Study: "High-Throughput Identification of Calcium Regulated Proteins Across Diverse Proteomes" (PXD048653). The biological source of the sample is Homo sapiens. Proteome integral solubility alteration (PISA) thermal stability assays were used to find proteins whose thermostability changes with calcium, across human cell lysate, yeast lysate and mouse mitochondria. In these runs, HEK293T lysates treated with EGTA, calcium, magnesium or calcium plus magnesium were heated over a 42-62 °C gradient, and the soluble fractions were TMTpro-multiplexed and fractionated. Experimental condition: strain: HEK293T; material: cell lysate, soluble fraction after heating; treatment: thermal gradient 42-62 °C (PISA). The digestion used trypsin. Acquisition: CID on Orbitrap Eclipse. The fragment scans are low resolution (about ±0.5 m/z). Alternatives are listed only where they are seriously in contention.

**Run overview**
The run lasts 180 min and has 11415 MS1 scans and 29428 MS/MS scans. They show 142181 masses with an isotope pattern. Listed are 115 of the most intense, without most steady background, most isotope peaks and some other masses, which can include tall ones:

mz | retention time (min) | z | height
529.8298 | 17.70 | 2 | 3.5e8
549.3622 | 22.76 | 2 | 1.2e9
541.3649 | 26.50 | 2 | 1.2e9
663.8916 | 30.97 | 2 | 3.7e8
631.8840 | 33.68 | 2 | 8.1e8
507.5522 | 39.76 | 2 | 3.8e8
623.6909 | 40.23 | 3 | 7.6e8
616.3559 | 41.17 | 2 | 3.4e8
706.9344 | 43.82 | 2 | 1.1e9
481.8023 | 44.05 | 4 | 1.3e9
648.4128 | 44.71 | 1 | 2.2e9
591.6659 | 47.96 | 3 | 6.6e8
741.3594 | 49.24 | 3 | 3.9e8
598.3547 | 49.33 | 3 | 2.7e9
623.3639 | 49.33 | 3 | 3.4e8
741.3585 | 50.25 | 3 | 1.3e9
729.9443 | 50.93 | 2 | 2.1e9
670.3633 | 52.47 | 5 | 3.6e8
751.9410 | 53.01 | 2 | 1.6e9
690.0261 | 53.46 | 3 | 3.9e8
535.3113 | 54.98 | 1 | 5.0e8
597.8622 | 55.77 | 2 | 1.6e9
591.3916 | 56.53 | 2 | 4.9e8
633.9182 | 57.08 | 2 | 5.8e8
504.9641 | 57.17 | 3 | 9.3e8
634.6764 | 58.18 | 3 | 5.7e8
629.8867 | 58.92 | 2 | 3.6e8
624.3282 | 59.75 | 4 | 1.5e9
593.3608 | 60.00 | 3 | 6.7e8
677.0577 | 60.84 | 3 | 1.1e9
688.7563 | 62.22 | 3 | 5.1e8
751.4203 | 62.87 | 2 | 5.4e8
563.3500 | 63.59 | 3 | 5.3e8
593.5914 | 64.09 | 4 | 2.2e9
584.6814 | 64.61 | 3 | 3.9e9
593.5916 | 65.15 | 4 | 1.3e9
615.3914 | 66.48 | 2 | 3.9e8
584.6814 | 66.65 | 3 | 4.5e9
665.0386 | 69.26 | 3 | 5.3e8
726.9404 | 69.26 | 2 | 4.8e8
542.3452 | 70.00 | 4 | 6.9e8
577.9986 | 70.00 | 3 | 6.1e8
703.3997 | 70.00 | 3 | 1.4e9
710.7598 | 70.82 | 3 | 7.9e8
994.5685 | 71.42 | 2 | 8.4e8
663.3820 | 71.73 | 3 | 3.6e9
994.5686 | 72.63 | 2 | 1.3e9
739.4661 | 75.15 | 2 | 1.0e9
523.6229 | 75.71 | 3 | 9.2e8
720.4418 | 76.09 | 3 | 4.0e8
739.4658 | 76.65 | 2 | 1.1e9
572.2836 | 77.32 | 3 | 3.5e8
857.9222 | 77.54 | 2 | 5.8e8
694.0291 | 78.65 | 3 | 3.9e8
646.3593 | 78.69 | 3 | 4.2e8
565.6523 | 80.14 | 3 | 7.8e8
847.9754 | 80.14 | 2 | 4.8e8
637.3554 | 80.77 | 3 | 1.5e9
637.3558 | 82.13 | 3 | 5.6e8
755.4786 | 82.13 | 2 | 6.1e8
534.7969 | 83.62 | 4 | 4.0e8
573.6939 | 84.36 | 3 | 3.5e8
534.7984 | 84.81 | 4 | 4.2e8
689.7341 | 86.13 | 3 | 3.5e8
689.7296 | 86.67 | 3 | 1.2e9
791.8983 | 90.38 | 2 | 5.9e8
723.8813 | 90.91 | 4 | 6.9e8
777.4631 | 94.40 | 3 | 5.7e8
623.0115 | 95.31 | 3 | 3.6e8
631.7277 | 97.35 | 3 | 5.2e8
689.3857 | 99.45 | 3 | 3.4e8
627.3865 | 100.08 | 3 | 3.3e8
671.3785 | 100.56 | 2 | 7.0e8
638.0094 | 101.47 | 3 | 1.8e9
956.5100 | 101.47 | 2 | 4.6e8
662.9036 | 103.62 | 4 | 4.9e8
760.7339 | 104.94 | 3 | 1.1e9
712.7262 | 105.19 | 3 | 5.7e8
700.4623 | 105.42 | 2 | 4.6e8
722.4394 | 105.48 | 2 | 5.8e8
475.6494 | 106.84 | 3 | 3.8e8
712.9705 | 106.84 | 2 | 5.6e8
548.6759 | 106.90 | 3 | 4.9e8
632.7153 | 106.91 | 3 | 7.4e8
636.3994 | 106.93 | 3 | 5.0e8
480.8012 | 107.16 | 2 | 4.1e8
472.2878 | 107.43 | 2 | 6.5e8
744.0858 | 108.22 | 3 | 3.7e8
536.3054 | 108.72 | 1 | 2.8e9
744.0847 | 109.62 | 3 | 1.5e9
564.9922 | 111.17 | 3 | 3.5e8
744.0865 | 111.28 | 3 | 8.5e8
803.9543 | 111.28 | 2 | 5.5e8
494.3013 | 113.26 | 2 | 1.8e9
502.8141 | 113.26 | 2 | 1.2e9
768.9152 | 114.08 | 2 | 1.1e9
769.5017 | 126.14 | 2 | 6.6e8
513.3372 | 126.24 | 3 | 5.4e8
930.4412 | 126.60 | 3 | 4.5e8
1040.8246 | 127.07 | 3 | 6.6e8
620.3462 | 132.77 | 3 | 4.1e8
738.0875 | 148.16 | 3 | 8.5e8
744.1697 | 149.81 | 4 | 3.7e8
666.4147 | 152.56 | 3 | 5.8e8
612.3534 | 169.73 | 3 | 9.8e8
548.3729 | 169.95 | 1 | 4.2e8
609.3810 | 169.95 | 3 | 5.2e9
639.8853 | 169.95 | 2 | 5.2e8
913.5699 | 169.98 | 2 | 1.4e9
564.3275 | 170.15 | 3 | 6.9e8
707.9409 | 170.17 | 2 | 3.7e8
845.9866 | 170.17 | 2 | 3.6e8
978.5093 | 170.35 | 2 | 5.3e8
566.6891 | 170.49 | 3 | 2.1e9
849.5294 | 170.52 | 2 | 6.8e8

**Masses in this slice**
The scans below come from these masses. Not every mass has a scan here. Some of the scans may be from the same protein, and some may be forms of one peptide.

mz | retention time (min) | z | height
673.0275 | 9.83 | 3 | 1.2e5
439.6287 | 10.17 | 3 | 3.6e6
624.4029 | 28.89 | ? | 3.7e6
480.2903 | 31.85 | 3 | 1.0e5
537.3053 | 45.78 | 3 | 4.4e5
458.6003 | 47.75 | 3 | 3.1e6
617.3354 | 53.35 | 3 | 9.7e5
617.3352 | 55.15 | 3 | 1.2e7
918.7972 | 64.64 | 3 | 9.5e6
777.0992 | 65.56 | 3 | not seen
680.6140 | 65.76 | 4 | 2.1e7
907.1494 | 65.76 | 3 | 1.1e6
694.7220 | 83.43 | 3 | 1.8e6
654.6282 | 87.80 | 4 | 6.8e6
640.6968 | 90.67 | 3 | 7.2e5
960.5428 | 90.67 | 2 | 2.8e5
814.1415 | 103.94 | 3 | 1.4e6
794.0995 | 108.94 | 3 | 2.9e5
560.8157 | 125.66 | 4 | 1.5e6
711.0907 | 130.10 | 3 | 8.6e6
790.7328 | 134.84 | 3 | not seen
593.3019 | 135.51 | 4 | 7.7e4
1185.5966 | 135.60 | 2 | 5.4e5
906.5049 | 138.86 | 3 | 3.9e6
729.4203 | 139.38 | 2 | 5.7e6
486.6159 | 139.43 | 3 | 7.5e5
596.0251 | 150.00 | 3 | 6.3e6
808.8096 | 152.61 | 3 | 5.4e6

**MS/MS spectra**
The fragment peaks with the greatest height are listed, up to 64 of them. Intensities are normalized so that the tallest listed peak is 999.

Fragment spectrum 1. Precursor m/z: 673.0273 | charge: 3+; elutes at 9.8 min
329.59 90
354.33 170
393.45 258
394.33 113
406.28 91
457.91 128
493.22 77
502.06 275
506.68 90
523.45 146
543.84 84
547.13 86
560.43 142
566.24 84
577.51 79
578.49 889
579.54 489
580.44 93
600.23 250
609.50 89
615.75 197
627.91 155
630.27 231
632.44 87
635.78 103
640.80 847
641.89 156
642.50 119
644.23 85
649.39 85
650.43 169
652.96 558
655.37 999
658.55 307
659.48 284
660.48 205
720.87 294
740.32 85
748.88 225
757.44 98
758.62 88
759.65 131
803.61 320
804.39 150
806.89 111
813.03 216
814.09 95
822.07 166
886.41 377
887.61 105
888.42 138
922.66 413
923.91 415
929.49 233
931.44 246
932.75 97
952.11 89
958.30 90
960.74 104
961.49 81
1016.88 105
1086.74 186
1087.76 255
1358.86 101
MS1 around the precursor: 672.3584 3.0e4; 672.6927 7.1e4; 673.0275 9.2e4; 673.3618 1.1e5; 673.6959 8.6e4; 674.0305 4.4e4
Best candidate: unassigned

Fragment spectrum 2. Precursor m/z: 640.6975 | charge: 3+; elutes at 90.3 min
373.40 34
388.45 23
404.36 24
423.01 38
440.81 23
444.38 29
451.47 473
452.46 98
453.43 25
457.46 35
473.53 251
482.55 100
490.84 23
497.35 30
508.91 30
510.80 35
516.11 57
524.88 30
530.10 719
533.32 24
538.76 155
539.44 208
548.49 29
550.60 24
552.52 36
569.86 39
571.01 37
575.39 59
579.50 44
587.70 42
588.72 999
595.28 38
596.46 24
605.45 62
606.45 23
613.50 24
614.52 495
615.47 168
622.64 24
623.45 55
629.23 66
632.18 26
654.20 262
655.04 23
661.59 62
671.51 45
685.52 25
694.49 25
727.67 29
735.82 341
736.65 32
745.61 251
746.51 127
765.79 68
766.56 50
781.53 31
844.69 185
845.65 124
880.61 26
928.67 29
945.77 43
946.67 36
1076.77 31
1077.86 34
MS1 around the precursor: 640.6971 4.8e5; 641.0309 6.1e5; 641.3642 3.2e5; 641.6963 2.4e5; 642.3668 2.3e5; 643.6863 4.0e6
Best candidate: (+304.21)-DQLSQSIVMYK(+304.21) (confident, 99%)
What each peak is: {"451.47": "y1", "452.46": "y1 isotope", "473.53": "b6-H2O++", "482.55": "b6++", "530.10": "b7-H2O++", "538.76": "b7++", "548.49": "b2", "588.72": "b8++", "614.52": "y2", "615.47": "y2 isotope", "654.20": "b9++", "661.59": "b3", "735.82": "b10++", "745.61": "y3", "746.51": "y3 isotope", "844.69": "y4", "845.65": "y4 isotope", "1076.77": "b7"}

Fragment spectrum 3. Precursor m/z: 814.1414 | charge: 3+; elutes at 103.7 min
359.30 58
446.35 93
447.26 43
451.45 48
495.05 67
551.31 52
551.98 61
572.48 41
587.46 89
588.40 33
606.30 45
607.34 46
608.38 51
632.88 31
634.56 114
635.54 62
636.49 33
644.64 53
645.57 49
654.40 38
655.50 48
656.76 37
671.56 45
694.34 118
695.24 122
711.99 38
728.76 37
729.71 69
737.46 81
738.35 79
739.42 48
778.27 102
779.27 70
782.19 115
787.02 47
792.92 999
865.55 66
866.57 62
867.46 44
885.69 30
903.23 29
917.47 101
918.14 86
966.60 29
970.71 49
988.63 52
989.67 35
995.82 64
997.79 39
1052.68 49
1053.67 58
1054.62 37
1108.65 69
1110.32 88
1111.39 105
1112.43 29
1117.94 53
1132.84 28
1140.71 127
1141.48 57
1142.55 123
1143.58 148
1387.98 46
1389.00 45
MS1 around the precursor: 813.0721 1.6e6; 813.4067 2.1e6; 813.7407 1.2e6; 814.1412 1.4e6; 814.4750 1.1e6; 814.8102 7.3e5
Best candidate: (+304.21)-PVAVM(+15.99)AESAFSFK(+304.21)K(+304.21) (probable, 90%)
What each peak is: {"451.45": "y1", "572.48": "b3", "671.56": "b4", "711.99": "y7++", "885.69": "y10++", "970.71": "y12++"}

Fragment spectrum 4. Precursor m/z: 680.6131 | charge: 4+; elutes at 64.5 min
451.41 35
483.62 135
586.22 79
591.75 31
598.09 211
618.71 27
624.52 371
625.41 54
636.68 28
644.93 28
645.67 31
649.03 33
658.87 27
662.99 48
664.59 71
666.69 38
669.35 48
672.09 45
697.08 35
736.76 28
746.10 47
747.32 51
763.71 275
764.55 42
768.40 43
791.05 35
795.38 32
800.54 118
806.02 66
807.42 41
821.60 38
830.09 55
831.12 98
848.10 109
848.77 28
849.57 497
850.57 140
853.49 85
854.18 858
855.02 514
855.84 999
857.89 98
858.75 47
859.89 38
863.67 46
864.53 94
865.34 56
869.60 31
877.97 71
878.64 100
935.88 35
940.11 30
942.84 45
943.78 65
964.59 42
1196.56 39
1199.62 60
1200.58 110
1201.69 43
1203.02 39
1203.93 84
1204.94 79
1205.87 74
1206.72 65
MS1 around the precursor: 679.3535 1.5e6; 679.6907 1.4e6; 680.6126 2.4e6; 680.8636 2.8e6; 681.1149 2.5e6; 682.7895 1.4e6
Best candidate: (+304.21)-IK(+304.21)DNDK(+304.21)EDGC(+57.02)FYFR (probable, 95%)
What each peak is: {"483.62": "b3++", "598.09": "b5++", "624.52": "b8+++", "763.71": "y9++", "800.54": "b12+++", "849.57": "y6", "877.97": "y11++", "878.64": "b7++", "1199.62": "b12++"}

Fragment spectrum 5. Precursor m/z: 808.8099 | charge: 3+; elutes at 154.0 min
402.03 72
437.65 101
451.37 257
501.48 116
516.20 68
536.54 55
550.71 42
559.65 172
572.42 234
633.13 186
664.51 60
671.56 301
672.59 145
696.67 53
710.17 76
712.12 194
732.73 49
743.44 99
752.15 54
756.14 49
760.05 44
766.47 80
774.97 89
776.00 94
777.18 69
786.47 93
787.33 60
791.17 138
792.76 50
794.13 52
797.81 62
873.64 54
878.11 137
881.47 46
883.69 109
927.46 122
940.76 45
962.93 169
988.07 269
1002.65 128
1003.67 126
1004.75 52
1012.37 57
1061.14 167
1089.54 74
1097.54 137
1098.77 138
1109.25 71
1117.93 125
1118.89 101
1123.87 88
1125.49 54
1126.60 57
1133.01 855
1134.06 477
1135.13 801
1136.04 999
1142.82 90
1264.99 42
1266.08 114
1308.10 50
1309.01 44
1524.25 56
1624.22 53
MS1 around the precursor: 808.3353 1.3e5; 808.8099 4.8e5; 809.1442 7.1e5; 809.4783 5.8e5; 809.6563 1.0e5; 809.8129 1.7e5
Relative to scan 3, this peptide measures about 15.99 Da lighter. Recurring here: that scan's b3, b4, y1 and y7++. Moved by the same mass, divided by the ion's charge: scan 3's y12++ to 962.93.
Best candidate: (+304.21)-PVAVMAESAFSFK(+304.21)K(+304.21) (confident, 99%)
What each peak is: {"451.37": "y1", "501.48": "b2", "536.54": "b8-H2O++", "559.65": "y4++", "572.42": "b3", "633.13": "y5++", "671.56": "b4", "672.59": "b4 isotope", "712.12": "y7++", "873.64": "b6", "883.69": "y2", "927.46": "y11++", "962.93": "y12++", "1002.65": "b7", "1012.37": "y13++", "1089.54": "b8", "1117.93": "y4", "1118.89": "y4 isotope", "1264.99": "y5"}

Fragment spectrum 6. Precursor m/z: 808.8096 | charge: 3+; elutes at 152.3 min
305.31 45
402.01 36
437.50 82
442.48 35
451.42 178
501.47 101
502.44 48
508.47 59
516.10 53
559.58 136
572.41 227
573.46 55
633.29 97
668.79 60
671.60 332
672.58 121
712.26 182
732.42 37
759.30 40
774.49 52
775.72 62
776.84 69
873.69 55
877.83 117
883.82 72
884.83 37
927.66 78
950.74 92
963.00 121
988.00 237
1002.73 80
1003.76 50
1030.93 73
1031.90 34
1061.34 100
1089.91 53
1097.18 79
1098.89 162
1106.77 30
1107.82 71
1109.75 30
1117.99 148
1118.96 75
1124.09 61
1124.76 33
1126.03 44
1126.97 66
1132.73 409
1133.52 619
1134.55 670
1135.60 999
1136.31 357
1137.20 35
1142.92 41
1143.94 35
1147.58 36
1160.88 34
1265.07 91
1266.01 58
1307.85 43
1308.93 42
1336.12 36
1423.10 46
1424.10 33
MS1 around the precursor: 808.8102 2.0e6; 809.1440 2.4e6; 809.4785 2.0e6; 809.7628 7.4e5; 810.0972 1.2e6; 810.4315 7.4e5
Same precursor as scan 5, but 2 min earlier. Recurring here: that scan's y1, y2, y4, y4++, y5, y5++, y7++ and y12++.
Best candidate: (+304.21)-PVAVMAESAFSFK(+304.21)K(+304.21) (confident, 99%)
What each peak is: {"437.50": "b6++", "442.48": "y2++", "451.42": "y1", "501.47": "b2", "516.10": "y3++", "559.58": "y4++", "572.41": "b3", "573.46": "b3 isotope", "633.29": "y5++", "671.60": "b4", "672.58": "b4 isotope", "712.26": "y7++", "776.84": "y8++", "873.69": "b6", "877.83": "y10++", "883.82": "y2", "884.83": "y2 isotope", "963.00": "y12++", "988.00": "b13++", "1002.73": "b7", "1003.76": "b7 isotope", "1030.93": "y3", "1031.90": "y3 isotope", "1117.99": "y4", "1118.96": "y4 isotope", "1160.88": "b9", "1265.07": "y5", "1266.01": "y5 isotope", "1307.85": "b10", "1308.93": "b10 isotope", "1336.12": "y6", "1423.10": "y7", "1424.10": "y7 isotope"}

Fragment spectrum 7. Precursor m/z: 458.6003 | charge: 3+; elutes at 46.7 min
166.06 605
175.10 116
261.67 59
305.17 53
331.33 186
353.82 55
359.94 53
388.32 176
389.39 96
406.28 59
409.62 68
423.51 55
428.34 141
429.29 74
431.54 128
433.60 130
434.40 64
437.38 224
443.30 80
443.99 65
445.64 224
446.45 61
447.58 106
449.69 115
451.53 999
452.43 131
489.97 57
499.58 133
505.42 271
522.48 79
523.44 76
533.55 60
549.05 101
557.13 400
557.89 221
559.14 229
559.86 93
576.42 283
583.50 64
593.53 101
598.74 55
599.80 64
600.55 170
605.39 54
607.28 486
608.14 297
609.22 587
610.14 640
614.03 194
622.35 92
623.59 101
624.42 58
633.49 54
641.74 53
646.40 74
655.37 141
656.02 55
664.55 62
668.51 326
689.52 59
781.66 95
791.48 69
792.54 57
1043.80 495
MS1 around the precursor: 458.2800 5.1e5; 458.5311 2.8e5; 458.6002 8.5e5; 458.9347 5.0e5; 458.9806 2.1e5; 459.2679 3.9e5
Best candidate: (+304.21)-TVYLFDRR (confident, 99%)
What each peak is: {"166.06": "y2++", "175.10": "y1", "331.33": "y2", "353.82": "y5++", "406.28": "b1", "428.34": "y3-H2O", "505.42": "b2", "522.48": "b6++", "576.42": "y4-NH3", "593.53": "y4", "600.55": "b7++", "668.51": "b3", "781.66": "b4", "1043.80": "b6"}

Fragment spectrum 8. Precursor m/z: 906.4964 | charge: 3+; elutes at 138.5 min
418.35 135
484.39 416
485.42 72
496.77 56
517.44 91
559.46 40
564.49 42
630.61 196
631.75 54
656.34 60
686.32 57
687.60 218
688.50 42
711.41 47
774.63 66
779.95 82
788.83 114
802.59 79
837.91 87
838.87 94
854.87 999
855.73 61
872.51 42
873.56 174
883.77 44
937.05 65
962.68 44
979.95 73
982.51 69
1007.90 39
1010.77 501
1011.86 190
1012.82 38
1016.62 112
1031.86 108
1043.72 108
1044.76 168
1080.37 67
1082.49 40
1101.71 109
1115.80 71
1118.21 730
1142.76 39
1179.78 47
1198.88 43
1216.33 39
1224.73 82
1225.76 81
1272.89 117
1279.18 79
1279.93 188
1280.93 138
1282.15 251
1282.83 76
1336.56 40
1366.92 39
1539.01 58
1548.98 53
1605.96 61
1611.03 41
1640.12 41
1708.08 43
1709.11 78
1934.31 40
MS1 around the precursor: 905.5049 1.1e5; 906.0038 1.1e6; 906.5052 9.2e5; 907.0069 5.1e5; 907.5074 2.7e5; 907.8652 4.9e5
Best candidate: (+304.21)-LVLGPPEPPFSHVC(+57.02)QVGDPVLR (confident, 99%)
What each peak is: {"418.35": "b1", "484.39": "y4", "485.42": "y4 isotope", "517.44": "b2", "630.61": "b3", "631.75": "b3 isotope", "656.34": "y6", "687.60": "b4", "688.50": "b4 isotope", "788.83": "b12++", "837.91": "b13++", "854.87": "y15++", "883.77": "y8", "1010.77": "b7", "1011.86": "b7 isotope", "1031.86": "b16++", "1043.72": "y9", "1044.76": "y19++", "1142.76": "y10", "1279.93": "y11", "1280.93": "y11 isotope", "1366.92": "y12", "1611.03": "y14", "1708.08": "y15"}

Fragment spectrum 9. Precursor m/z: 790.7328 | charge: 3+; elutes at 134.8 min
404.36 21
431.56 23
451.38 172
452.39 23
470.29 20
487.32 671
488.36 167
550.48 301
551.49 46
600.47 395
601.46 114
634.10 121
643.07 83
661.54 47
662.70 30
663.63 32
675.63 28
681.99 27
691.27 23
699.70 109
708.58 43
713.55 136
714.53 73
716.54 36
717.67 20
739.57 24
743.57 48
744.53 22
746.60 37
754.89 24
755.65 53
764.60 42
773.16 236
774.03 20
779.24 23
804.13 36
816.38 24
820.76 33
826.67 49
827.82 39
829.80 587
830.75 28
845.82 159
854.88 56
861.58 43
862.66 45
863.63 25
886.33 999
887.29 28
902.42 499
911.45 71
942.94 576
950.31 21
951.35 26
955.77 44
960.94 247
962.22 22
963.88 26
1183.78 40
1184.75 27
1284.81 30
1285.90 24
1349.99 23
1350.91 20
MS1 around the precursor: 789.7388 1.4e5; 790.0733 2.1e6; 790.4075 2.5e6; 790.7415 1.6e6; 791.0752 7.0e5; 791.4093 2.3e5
Best candidate: (+304.21)-NLEYDDETMELILPSGAR (confident, 99%)
What each peak is: {"487.32": "y5", "488.36": "y5 isotope", "600.47": "y6", "601.46": "y6 isotope", "643.07": "b8++", "661.54": "b3", "699.70": "b9-H2O++", "713.55": "y7", "714.53": "y7 isotope", "716.54": "y13++", "773.16": "b10++", "826.67": "y8", "829.80": "b11++", "886.33": "b12++", "942.94": "b13++", "955.77": "y9", "1183.78": "b7", "1184.75": "b7 isotope", "1284.81": "b8", "1285.90": "b8 isotope"}

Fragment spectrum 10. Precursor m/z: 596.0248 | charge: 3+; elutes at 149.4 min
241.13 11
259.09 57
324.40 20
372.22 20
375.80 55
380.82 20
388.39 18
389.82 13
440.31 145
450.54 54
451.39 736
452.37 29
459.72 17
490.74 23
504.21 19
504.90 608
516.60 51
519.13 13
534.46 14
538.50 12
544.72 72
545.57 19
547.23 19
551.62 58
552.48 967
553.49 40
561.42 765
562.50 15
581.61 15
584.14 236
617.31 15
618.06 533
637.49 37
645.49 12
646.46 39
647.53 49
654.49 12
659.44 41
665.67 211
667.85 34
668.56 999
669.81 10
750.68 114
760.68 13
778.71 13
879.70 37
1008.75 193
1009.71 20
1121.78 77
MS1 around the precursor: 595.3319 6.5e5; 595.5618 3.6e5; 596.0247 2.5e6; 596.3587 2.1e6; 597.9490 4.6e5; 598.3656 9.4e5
Best candidate: (+304.21)-GQFIEELITK(+304.21) (confident, 99%)
What each peak is: {"440.31": "b5++", "451.39": "y1", "452.37": "y1 isotope", "504.90": "b6++", "552.48": "y2", "553.49": "y2 isotope", "561.42": "b7++", "618.06": "b8++", "637.49": "b3", "647.53": "y3-H2O", "659.44": "b9-H2O++", "665.67": "y3", "668.56": "b9++", "750.68": "b4", "879.70": "b5", "1008.75": "b6", "1009.71": "b6 isotope", "1121.78": "b7"}

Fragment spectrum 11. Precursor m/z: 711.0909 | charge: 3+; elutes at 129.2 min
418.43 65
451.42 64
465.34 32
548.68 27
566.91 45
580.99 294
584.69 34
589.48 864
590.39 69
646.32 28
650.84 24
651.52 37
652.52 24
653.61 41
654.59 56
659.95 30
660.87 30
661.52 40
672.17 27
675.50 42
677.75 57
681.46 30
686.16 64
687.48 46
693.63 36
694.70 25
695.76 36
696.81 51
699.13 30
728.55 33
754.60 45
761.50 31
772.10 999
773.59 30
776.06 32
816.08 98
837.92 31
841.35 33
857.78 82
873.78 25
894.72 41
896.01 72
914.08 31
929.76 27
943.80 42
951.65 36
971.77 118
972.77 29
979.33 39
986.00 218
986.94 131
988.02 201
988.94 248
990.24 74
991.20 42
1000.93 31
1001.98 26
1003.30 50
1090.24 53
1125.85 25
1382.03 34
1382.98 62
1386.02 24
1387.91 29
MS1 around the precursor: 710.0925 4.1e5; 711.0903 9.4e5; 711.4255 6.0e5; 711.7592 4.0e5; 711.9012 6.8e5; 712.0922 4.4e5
Best candidate: (+304.21)-LYFK(+304.21)PIGDPVFAR (confident, 98%)
What each peak is: {"418.43": "b1", "580.99": "b4++", "589.48": "y5", "590.39": "y5 isotope", "686.16": "b6++", "728.55": "b3", "761.50": "y7", "772.10": "b8++", "776.06": "y11++", "857.78": "y12++", "943.80": "b11++", "971.77": "y9", "972.77": "y9 isotope", "979.33": "b12++"}

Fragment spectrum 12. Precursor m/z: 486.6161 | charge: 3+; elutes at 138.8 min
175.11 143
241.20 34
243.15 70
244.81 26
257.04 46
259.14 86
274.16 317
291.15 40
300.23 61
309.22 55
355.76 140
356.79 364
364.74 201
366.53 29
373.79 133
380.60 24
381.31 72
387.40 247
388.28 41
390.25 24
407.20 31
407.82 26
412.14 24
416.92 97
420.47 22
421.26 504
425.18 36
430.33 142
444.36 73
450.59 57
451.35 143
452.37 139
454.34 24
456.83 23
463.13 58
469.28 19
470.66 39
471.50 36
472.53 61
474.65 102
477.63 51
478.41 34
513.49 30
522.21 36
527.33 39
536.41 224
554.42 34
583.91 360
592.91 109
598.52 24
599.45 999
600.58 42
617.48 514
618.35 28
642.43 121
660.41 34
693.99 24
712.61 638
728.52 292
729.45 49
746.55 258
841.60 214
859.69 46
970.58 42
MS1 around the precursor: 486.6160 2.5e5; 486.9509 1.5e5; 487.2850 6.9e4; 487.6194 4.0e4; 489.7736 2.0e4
Best candidate: (+304.21)-FFLEETLVR (confident, 99%)
What each peak is: {"175.11": "y1", "244.81": "y4++", "274.16": "y2", "309.22": "y5++", "356.79": "b3++", "364.74": "y6-H2O++", "373.79": "y6++", "387.40": "y3", "388.28": "y3 isotope", "421.26": "b4++", "430.33": "y7++", "536.41": "b6++", "583.91": "b7-H2O++", "592.91": "b7++", "599.45": "b2", "600.58": "b2 isotope", "617.48": "y5", "618.35": "y5 isotope", "642.43": "b8++", "712.61": "b3", "728.52": "y6-H2O", "746.55": "y6", "841.60": "b4", "859.69": "y7", "970.58": "b5"}

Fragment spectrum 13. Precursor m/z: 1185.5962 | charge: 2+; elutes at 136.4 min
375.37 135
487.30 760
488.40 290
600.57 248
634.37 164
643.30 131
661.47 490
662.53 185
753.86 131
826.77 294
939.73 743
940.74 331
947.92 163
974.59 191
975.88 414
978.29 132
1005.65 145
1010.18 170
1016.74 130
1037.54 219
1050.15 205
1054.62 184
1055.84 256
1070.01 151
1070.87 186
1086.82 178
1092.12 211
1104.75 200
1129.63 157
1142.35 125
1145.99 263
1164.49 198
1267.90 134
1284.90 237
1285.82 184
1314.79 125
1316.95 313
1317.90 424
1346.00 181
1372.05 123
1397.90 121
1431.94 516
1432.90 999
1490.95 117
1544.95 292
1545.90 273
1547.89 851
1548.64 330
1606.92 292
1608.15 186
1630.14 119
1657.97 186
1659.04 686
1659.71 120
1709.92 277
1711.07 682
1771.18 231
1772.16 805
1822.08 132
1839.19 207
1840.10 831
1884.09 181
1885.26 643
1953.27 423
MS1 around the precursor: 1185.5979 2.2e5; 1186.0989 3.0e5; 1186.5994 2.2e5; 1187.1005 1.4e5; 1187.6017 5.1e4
The same neutral mass as scan 9, at another charge, but 2 min later. Shared peaks include that scan's b3, b8, y5, y6 and y8.
Best candidate: (+304.21)-NLEYDDETMELILPSGAR (confident, 99%)
What each peak is: {"487.30": "y5", "488.40": "y5 isotope", "600.57": "y6", "661.47": "b3", "662.53": "b3 isotope", "826.77": "y8", "939.73": "b5", "940.74": "b5 isotope", "1037.54": "b6-NH3", "1054.62": "b6", "1086.82": "y10", "1267.90": "b8-NH3", "1284.90": "b8", "1285.82": "b8 isotope", "1316.95": "y12", "1397.90": "b9-H2O", "1431.94": "y13", "1544.95": "b10", "1545.90": "b10 isotope", "1657.97": "b11", "1709.92": "y15", "1771.18": "b12", "1822.08": "y16-NH3", "1839.19": "y16", "1884.09": "b13"}

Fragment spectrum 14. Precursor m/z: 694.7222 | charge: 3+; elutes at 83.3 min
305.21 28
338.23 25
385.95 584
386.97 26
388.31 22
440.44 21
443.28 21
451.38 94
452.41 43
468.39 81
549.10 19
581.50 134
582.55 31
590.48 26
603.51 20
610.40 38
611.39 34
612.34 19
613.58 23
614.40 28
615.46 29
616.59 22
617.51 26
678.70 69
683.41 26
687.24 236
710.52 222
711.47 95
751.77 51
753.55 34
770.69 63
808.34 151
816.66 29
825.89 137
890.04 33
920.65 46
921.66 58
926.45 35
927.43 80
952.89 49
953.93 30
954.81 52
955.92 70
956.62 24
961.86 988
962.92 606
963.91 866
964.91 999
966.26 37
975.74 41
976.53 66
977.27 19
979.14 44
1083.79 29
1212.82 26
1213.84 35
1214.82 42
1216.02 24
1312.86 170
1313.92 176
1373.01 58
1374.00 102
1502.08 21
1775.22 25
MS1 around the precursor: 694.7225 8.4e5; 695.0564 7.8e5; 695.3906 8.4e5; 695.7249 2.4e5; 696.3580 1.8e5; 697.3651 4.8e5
Best candidate: (+304.21)-YLEPLYNDYRK(+304.21) (confident, 99%)
What each peak is: {"385.95": "y3++", "440.44": "a1", "451.38": "y1", "468.39": "b1", "581.50": "b2", "582.55": "b2 isotope", "687.24": "y8++", "710.52": "b3", "711.47": "b3 isotope", "751.77": "y9++", "753.55": "y3-NH3", "770.69": "y3", "808.34": "y10++", "816.66": "b10++", "920.65": "b5", "1083.79": "b6", "1312.86": "b8", "1313.92": "b8 isotope", "1373.01": "y8", "1502.08": "y9"}

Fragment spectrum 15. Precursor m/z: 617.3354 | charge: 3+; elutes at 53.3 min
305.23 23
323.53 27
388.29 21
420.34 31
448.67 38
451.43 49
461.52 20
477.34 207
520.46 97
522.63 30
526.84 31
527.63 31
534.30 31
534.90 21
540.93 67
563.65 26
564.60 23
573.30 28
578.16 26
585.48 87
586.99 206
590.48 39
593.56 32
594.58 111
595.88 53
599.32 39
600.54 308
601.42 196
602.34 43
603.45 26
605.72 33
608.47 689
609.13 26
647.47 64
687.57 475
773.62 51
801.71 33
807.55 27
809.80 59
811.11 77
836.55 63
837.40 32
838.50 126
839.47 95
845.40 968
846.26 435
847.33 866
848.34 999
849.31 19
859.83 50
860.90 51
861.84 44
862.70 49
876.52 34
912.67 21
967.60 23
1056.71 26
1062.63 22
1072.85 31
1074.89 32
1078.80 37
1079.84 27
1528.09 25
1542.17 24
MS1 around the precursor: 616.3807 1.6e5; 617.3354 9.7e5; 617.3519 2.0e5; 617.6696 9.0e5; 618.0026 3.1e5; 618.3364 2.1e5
Best candidate: (+304.21)-GDGLC(+57.02)C(+57.02)YLK(+304.21)R (probable, 90%)
What each peak is: {"477.34": "b2", "534.30": "b3", "590.48": "y2-NH3", "647.47": "b4", "687.57": "y8++", "807.55": "b5", "838.50": "b9++", "967.60": "b6"}

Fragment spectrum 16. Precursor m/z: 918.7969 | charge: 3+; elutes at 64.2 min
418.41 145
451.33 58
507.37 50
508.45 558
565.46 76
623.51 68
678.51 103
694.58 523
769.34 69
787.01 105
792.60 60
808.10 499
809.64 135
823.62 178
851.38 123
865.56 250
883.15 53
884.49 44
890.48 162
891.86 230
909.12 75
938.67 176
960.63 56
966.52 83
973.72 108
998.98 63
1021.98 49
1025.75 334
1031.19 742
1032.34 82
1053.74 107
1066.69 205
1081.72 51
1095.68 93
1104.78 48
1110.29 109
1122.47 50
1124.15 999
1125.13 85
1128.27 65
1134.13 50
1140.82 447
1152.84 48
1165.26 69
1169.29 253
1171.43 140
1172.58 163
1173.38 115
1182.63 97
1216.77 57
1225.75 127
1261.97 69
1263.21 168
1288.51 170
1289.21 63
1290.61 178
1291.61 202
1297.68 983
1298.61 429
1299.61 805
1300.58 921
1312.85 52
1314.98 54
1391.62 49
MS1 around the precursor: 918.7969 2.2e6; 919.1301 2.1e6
Best candidate: (+304.21)-LFEESDDK(+304.21)EDEDADGK(+304.21) (confident, 99%)
What each peak is: {"418.41": "b1", "451.33": "y1", "508.45": "y2", "565.46": "b2", "623.51": "y3", "694.58": "y4 or b3", "787.01": "b8++", "792.60": "y5-NH3", "808.10": "y9++", "809.64": "y5", "823.62": "b4", "865.56": "y10++", "909.12": "b10++", "938.67": "y6", "966.52": "y12++", "973.72": "b11++", "1025.75": "b6", "1031.19": "y13++ or b12++", "1053.74": "y7", "1066.69": "b13++", "1095.68": "y14++", "1124.15": "b14++", "1140.82": "b7", "1152.84": "b15++", "1169.29": "y15++", "1182.63": "y8"}

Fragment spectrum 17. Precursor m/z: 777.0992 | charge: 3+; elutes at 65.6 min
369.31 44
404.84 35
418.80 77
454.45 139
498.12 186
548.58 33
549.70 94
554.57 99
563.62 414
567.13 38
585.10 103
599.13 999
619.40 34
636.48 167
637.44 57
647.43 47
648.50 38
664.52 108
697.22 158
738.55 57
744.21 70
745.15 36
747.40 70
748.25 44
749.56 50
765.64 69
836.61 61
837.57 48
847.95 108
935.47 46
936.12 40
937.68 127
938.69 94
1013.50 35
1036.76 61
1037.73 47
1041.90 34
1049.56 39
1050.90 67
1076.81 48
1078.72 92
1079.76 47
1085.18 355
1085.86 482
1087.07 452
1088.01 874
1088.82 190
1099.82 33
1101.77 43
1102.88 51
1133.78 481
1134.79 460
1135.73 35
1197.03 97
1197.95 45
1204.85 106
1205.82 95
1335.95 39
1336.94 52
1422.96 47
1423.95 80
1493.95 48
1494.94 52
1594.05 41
Best candidate: (+304.21)-K(+304.21)VASMAPVTAEGFQER (confident, 98%)
What each peak is: {"454.45": "b3++", "498.12": "b4++", "554.57": "b5-H2O++", "563.62": "b5++", "599.13": "b6++", "619.40": "y5-NH3", "636.48": "y5", "637.44": "y5 isotope", "697.22": "b8++", "765.64": "y6", "836.61": "y7", "847.95": "b11++", "937.68": "y8", "938.69": "y8 isotope", "1036.76": "y9", "1037.73": "y9 isotope", "1133.78": "y10", "1197.03": "b6", "1197.95": "b6 isotope", "1204.85": "y11", "1205.82": "y11 isotope", "1335.95": "y12", "1422.96": "y13", "1493.95": "y14", "1494.94": "y14 isotope"}

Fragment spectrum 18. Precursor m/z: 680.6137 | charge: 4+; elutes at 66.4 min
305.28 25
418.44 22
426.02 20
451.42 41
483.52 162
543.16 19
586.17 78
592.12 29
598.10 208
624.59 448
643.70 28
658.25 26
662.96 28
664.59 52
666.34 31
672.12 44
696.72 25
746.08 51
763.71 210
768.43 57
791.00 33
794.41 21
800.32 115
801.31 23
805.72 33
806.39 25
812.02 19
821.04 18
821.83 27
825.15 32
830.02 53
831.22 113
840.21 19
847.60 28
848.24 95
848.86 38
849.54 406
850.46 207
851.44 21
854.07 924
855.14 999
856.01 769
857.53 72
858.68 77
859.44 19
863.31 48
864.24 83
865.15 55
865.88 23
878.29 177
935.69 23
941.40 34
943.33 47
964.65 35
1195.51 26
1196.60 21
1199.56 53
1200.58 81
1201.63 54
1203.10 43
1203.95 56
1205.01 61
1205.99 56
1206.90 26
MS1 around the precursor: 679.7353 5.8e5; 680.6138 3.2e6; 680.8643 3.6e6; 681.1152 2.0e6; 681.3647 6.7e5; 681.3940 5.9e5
Same precursor as scan 4, but 2 min later. The peaks in common include that scan's b3++, b5++, b8+++, b12+++, y6 and y9++.
Best candidate: (+304.21)-IK(+304.21)DNDK(+304.21)EDGC(+57.02)FYFR (confident, 99%)
What each peak is: {"418.44": "b1", "483.52": "b3++", "598.10": "b5++", "624.59": "b8+++", "763.71": "y9++", "800.32": "b12+++", "831.22": "y6-H2O", "849.54": "y6", "878.29": "y11++ or b7++"}

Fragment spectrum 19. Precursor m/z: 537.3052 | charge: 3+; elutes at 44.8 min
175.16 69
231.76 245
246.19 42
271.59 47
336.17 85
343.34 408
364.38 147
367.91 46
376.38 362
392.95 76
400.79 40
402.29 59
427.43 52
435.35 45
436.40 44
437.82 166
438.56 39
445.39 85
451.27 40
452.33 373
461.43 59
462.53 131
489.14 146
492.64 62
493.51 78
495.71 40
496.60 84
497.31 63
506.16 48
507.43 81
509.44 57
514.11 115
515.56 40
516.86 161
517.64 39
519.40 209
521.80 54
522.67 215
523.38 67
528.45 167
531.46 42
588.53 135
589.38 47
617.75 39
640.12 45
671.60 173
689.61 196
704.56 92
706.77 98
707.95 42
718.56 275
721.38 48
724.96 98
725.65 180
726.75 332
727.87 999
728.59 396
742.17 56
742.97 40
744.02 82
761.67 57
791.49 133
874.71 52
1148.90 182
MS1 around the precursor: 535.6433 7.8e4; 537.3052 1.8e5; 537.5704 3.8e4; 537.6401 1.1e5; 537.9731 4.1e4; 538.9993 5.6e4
Best candidate: (+304.21)-ALVTLSSGDMRR (confident, 99%)
What each peak is: {"175.16": "y1", "231.76": "y3++", "376.38": "b1", "445.39": "b6++ or y3-NH3", "452.33": "y8-H2O++", "462.53": "y3", "489.14": "b7++", "588.53": "b3", "589.38": "b3 isotope", "671.60": "b4-H2O", "689.61": "b4", "718.56": "b11++", "721.38": "y6", "791.49": "y7-NH3", "1148.90": "b9"}

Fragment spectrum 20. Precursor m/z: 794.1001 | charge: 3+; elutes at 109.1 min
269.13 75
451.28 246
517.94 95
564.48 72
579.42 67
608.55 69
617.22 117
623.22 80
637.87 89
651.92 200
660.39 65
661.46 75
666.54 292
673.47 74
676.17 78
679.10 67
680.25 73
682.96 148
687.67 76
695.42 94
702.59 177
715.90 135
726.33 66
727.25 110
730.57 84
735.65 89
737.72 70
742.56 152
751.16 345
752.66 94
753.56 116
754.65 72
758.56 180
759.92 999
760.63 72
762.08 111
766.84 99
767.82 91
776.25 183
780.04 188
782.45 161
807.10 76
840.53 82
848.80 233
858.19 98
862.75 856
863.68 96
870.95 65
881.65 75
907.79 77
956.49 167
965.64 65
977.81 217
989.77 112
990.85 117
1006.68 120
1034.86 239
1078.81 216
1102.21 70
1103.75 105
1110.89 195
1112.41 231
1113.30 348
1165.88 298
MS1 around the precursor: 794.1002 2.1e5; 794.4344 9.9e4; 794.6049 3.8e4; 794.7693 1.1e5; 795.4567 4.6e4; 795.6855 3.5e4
Best candidate: (+304.21)-TSLELWMHTDPVSQK(+304.21) (confident, 99%)
What each peak is: {"451.28": "y1", "579.42": "y2", "608.55": "y8++", "651.92": "b8++", "666.54": "y3", "702.59": "b9++", "735.65": "b4", "751.16": "b10-H2O++", "759.92": "b10++", "848.80": "b5", "858.19": "b12++", "862.75": "y5", "863.68": "y5 isotope", "965.64": "b14++", "977.81": "y6", "1034.86": "b6", "1078.81": "y7", "1165.88": "b7"}

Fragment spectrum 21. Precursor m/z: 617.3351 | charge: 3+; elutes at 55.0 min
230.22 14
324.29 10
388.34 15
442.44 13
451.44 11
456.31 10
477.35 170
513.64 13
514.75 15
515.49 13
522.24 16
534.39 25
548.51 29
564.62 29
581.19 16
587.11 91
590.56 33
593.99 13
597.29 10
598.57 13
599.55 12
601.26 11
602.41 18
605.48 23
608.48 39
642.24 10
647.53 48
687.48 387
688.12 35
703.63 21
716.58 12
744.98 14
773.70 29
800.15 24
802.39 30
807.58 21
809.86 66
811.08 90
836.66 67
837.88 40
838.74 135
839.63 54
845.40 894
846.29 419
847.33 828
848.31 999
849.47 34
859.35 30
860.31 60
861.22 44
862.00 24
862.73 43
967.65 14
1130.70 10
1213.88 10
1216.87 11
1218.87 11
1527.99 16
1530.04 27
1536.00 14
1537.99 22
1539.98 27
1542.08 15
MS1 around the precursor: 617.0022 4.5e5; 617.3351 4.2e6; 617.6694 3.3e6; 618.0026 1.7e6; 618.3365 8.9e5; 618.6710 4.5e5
The same precursor as scan 15, but 2 min later. Shared peaks include that scan's b2, b3, b4, b5, b9++ and y8++.
Best candidate: (+304.21)-GDGLC(+57.02)C(+57.02)YLK(+304.21)R (probable, 90%)
What each peak is: {"477.35": "b2", "534.39": "b3", "647.53": "b4", "687.48": "y8++", "807.58": "b5", "838.74": "b9++"}

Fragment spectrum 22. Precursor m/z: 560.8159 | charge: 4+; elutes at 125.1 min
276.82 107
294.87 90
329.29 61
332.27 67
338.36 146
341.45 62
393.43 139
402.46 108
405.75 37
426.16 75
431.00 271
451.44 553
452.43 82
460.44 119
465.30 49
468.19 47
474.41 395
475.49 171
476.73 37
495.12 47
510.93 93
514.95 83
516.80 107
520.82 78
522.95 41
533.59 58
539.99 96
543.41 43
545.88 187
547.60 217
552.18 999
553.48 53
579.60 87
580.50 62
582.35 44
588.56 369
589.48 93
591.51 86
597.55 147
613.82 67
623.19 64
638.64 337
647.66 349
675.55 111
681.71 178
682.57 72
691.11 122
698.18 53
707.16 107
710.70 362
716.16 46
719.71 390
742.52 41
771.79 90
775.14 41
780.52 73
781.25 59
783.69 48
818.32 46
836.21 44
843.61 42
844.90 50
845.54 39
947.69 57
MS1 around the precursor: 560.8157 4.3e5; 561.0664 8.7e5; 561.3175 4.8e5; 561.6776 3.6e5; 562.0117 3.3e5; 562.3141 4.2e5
Best candidate: (+304.21)-GLLSQGSPLSWEETK(+304.21) (confident, 99%)
What each peak is: {"276.82": "y2++", "294.87": "b3++", "338.36": "b4++", "431.00": "b6++", "451.44": "y1", "452.43": "y1 isotope", "474.41": "b7++", "522.95": "b8++", "579.60": "b9++", "588.56": "b3", "589.48": "b3 isotope", "638.64": "y8-H2O++", "647.66": "y8++", "675.55": "b4", "691.11": "y9++", "707.16": "b11-H2O++", "716.16": "b11++", "719.71": "y10++", "780.52": "b12++", "783.69": "y11++", "843.61": "b6-NH3", "947.69": "b7"}

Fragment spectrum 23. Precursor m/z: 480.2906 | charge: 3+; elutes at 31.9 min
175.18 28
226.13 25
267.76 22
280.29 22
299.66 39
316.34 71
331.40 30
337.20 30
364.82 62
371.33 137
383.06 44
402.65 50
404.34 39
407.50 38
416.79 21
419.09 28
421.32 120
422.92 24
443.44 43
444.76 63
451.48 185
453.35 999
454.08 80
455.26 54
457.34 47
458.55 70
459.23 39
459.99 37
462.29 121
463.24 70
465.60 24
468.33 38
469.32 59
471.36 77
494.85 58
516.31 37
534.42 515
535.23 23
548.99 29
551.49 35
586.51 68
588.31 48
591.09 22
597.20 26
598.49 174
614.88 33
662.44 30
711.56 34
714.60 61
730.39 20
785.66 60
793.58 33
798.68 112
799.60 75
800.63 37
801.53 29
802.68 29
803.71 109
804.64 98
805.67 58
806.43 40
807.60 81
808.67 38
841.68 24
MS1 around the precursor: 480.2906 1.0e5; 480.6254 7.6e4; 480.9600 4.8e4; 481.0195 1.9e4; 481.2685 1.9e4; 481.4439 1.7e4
Best candidate: (+304.21)-TQPPLM(+15.99)K(+304.21) (confident, 98%)
What each peak is: {"421.32": "b5++", "451.48": "y1", "453.35": "y5++", "534.42": "b2", "535.23": "b2 isotope", "598.49": "y2", "711.56": "y3", "841.68": "b5"}

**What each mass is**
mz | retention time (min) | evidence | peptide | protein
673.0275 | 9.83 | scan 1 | not assigned | -
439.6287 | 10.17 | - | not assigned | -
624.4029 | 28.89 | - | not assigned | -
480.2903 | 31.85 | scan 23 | (+304.21)-TQPPLM(+15.99)K(+304.21) | ACTR10
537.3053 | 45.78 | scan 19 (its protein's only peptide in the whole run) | (+304.21)-ALVTLSSGDMRR | RFC5 (rests on one peptide)
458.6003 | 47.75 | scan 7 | (+304.21)-TVYLFDRR | SMCHD1
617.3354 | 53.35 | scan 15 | (+304.21)-GDGLC(+57.02)C(+57.02)YLK(+304.21)R | HTATSF1
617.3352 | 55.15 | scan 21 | (+304.21)-GDGLC(+57.02)C(+57.02)YLK(+304.21)R | HTATSF1
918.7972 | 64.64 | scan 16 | (+304.21)-LFEESDDK(+304.21)EDEDADGK(+304.21) | HTATSF1
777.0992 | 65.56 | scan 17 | (+304.21)-K(+304.21)VASMAPVTAEGFQER | ZNF622
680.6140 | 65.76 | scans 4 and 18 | (+304.21)-IK(+304.21)DNDK(+304.21)EDGC(+57.02)FYFR | SMCHD1
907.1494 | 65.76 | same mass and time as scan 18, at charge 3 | (+304.21)-IK(+304.21)DNDK(+304.21)EDGC(+57.02)FYFR | SMCHD1
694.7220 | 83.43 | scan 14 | (+304.21)-YLEPLYNDYRK(+304.21) | PRPF38A
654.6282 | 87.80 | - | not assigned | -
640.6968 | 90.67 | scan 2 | (+304.21)-DQLSQSIVMYK(+304.21) | SMCHD1
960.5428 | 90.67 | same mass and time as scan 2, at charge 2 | (+304.21)-DQLSQSIVMYK(+304.21) | SMCHD1
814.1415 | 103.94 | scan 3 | (+304.21)-PVAVM(+15.99)AESAFSFK(+304.21)K(+304.21) | COPS8
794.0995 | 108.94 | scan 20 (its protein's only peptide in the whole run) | (+304.21)-TSLELWMHTDPVSQK(+304.21) | NCSTN (rests on one peptide)
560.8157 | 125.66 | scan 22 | (+304.21)-GLLSQGSPLSWEETK(+304.21) | GCLC
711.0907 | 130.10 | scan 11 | (+304.21)-LYFK(+304.21)PIGDPVFAR | SMCHD1
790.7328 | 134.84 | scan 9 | (+304.21)-NLEYDDETMELILPSGAR | ZNF622
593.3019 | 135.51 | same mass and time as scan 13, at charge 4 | (+304.21)-NLEYDDETMELILPSGAR | ZNF622
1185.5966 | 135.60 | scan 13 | (+304.21)-NLEYDDETMELILPSGAR | ZNF622
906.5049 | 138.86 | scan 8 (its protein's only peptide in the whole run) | (+304.21)-LVLGPPEPPFSHVC(+57.02)QVGDPVLR | PDF (rests on one peptide)
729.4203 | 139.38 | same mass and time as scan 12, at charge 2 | (+304.21)-FFLEETLVR | OGFR
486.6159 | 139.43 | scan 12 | (+304.21)-FFLEETLVR | OGFR
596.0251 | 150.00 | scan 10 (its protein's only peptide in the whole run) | (+304.21)-GQFIEELITK(+304.21) | TRIP4 (rests on one peptide)
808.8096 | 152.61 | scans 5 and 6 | (+304.21)-PVAVMAESAFSFK(+304.21)K(+304.21) | COPS8

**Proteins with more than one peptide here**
- Scans 2, 4, 7, 11 and 18: 4 peptides of Structural maintenance of chromosomes flexible hinge domain-containing protein 1 (SMCHD1, A6NHR9). These scans cover residues 27-34, 1436-1449, 1631-1641 and 1799-1811 of its 2005 residues.
- Scans 9, 13 and 17: 2 peptides of Cytoplasmic 60S subunit biogenesis factor ZNF622 (ZNF622, Q969S3). These scans cover residues 35-50 and 373-390 of its 477 residues.
- Scans 15, 16 and 21: 2 peptides of 17S U2 SnRNP complex component HTATSF1 (HTATSF1, O43719). These scans cover residues 182-191 and 672-687 of its 755 residues.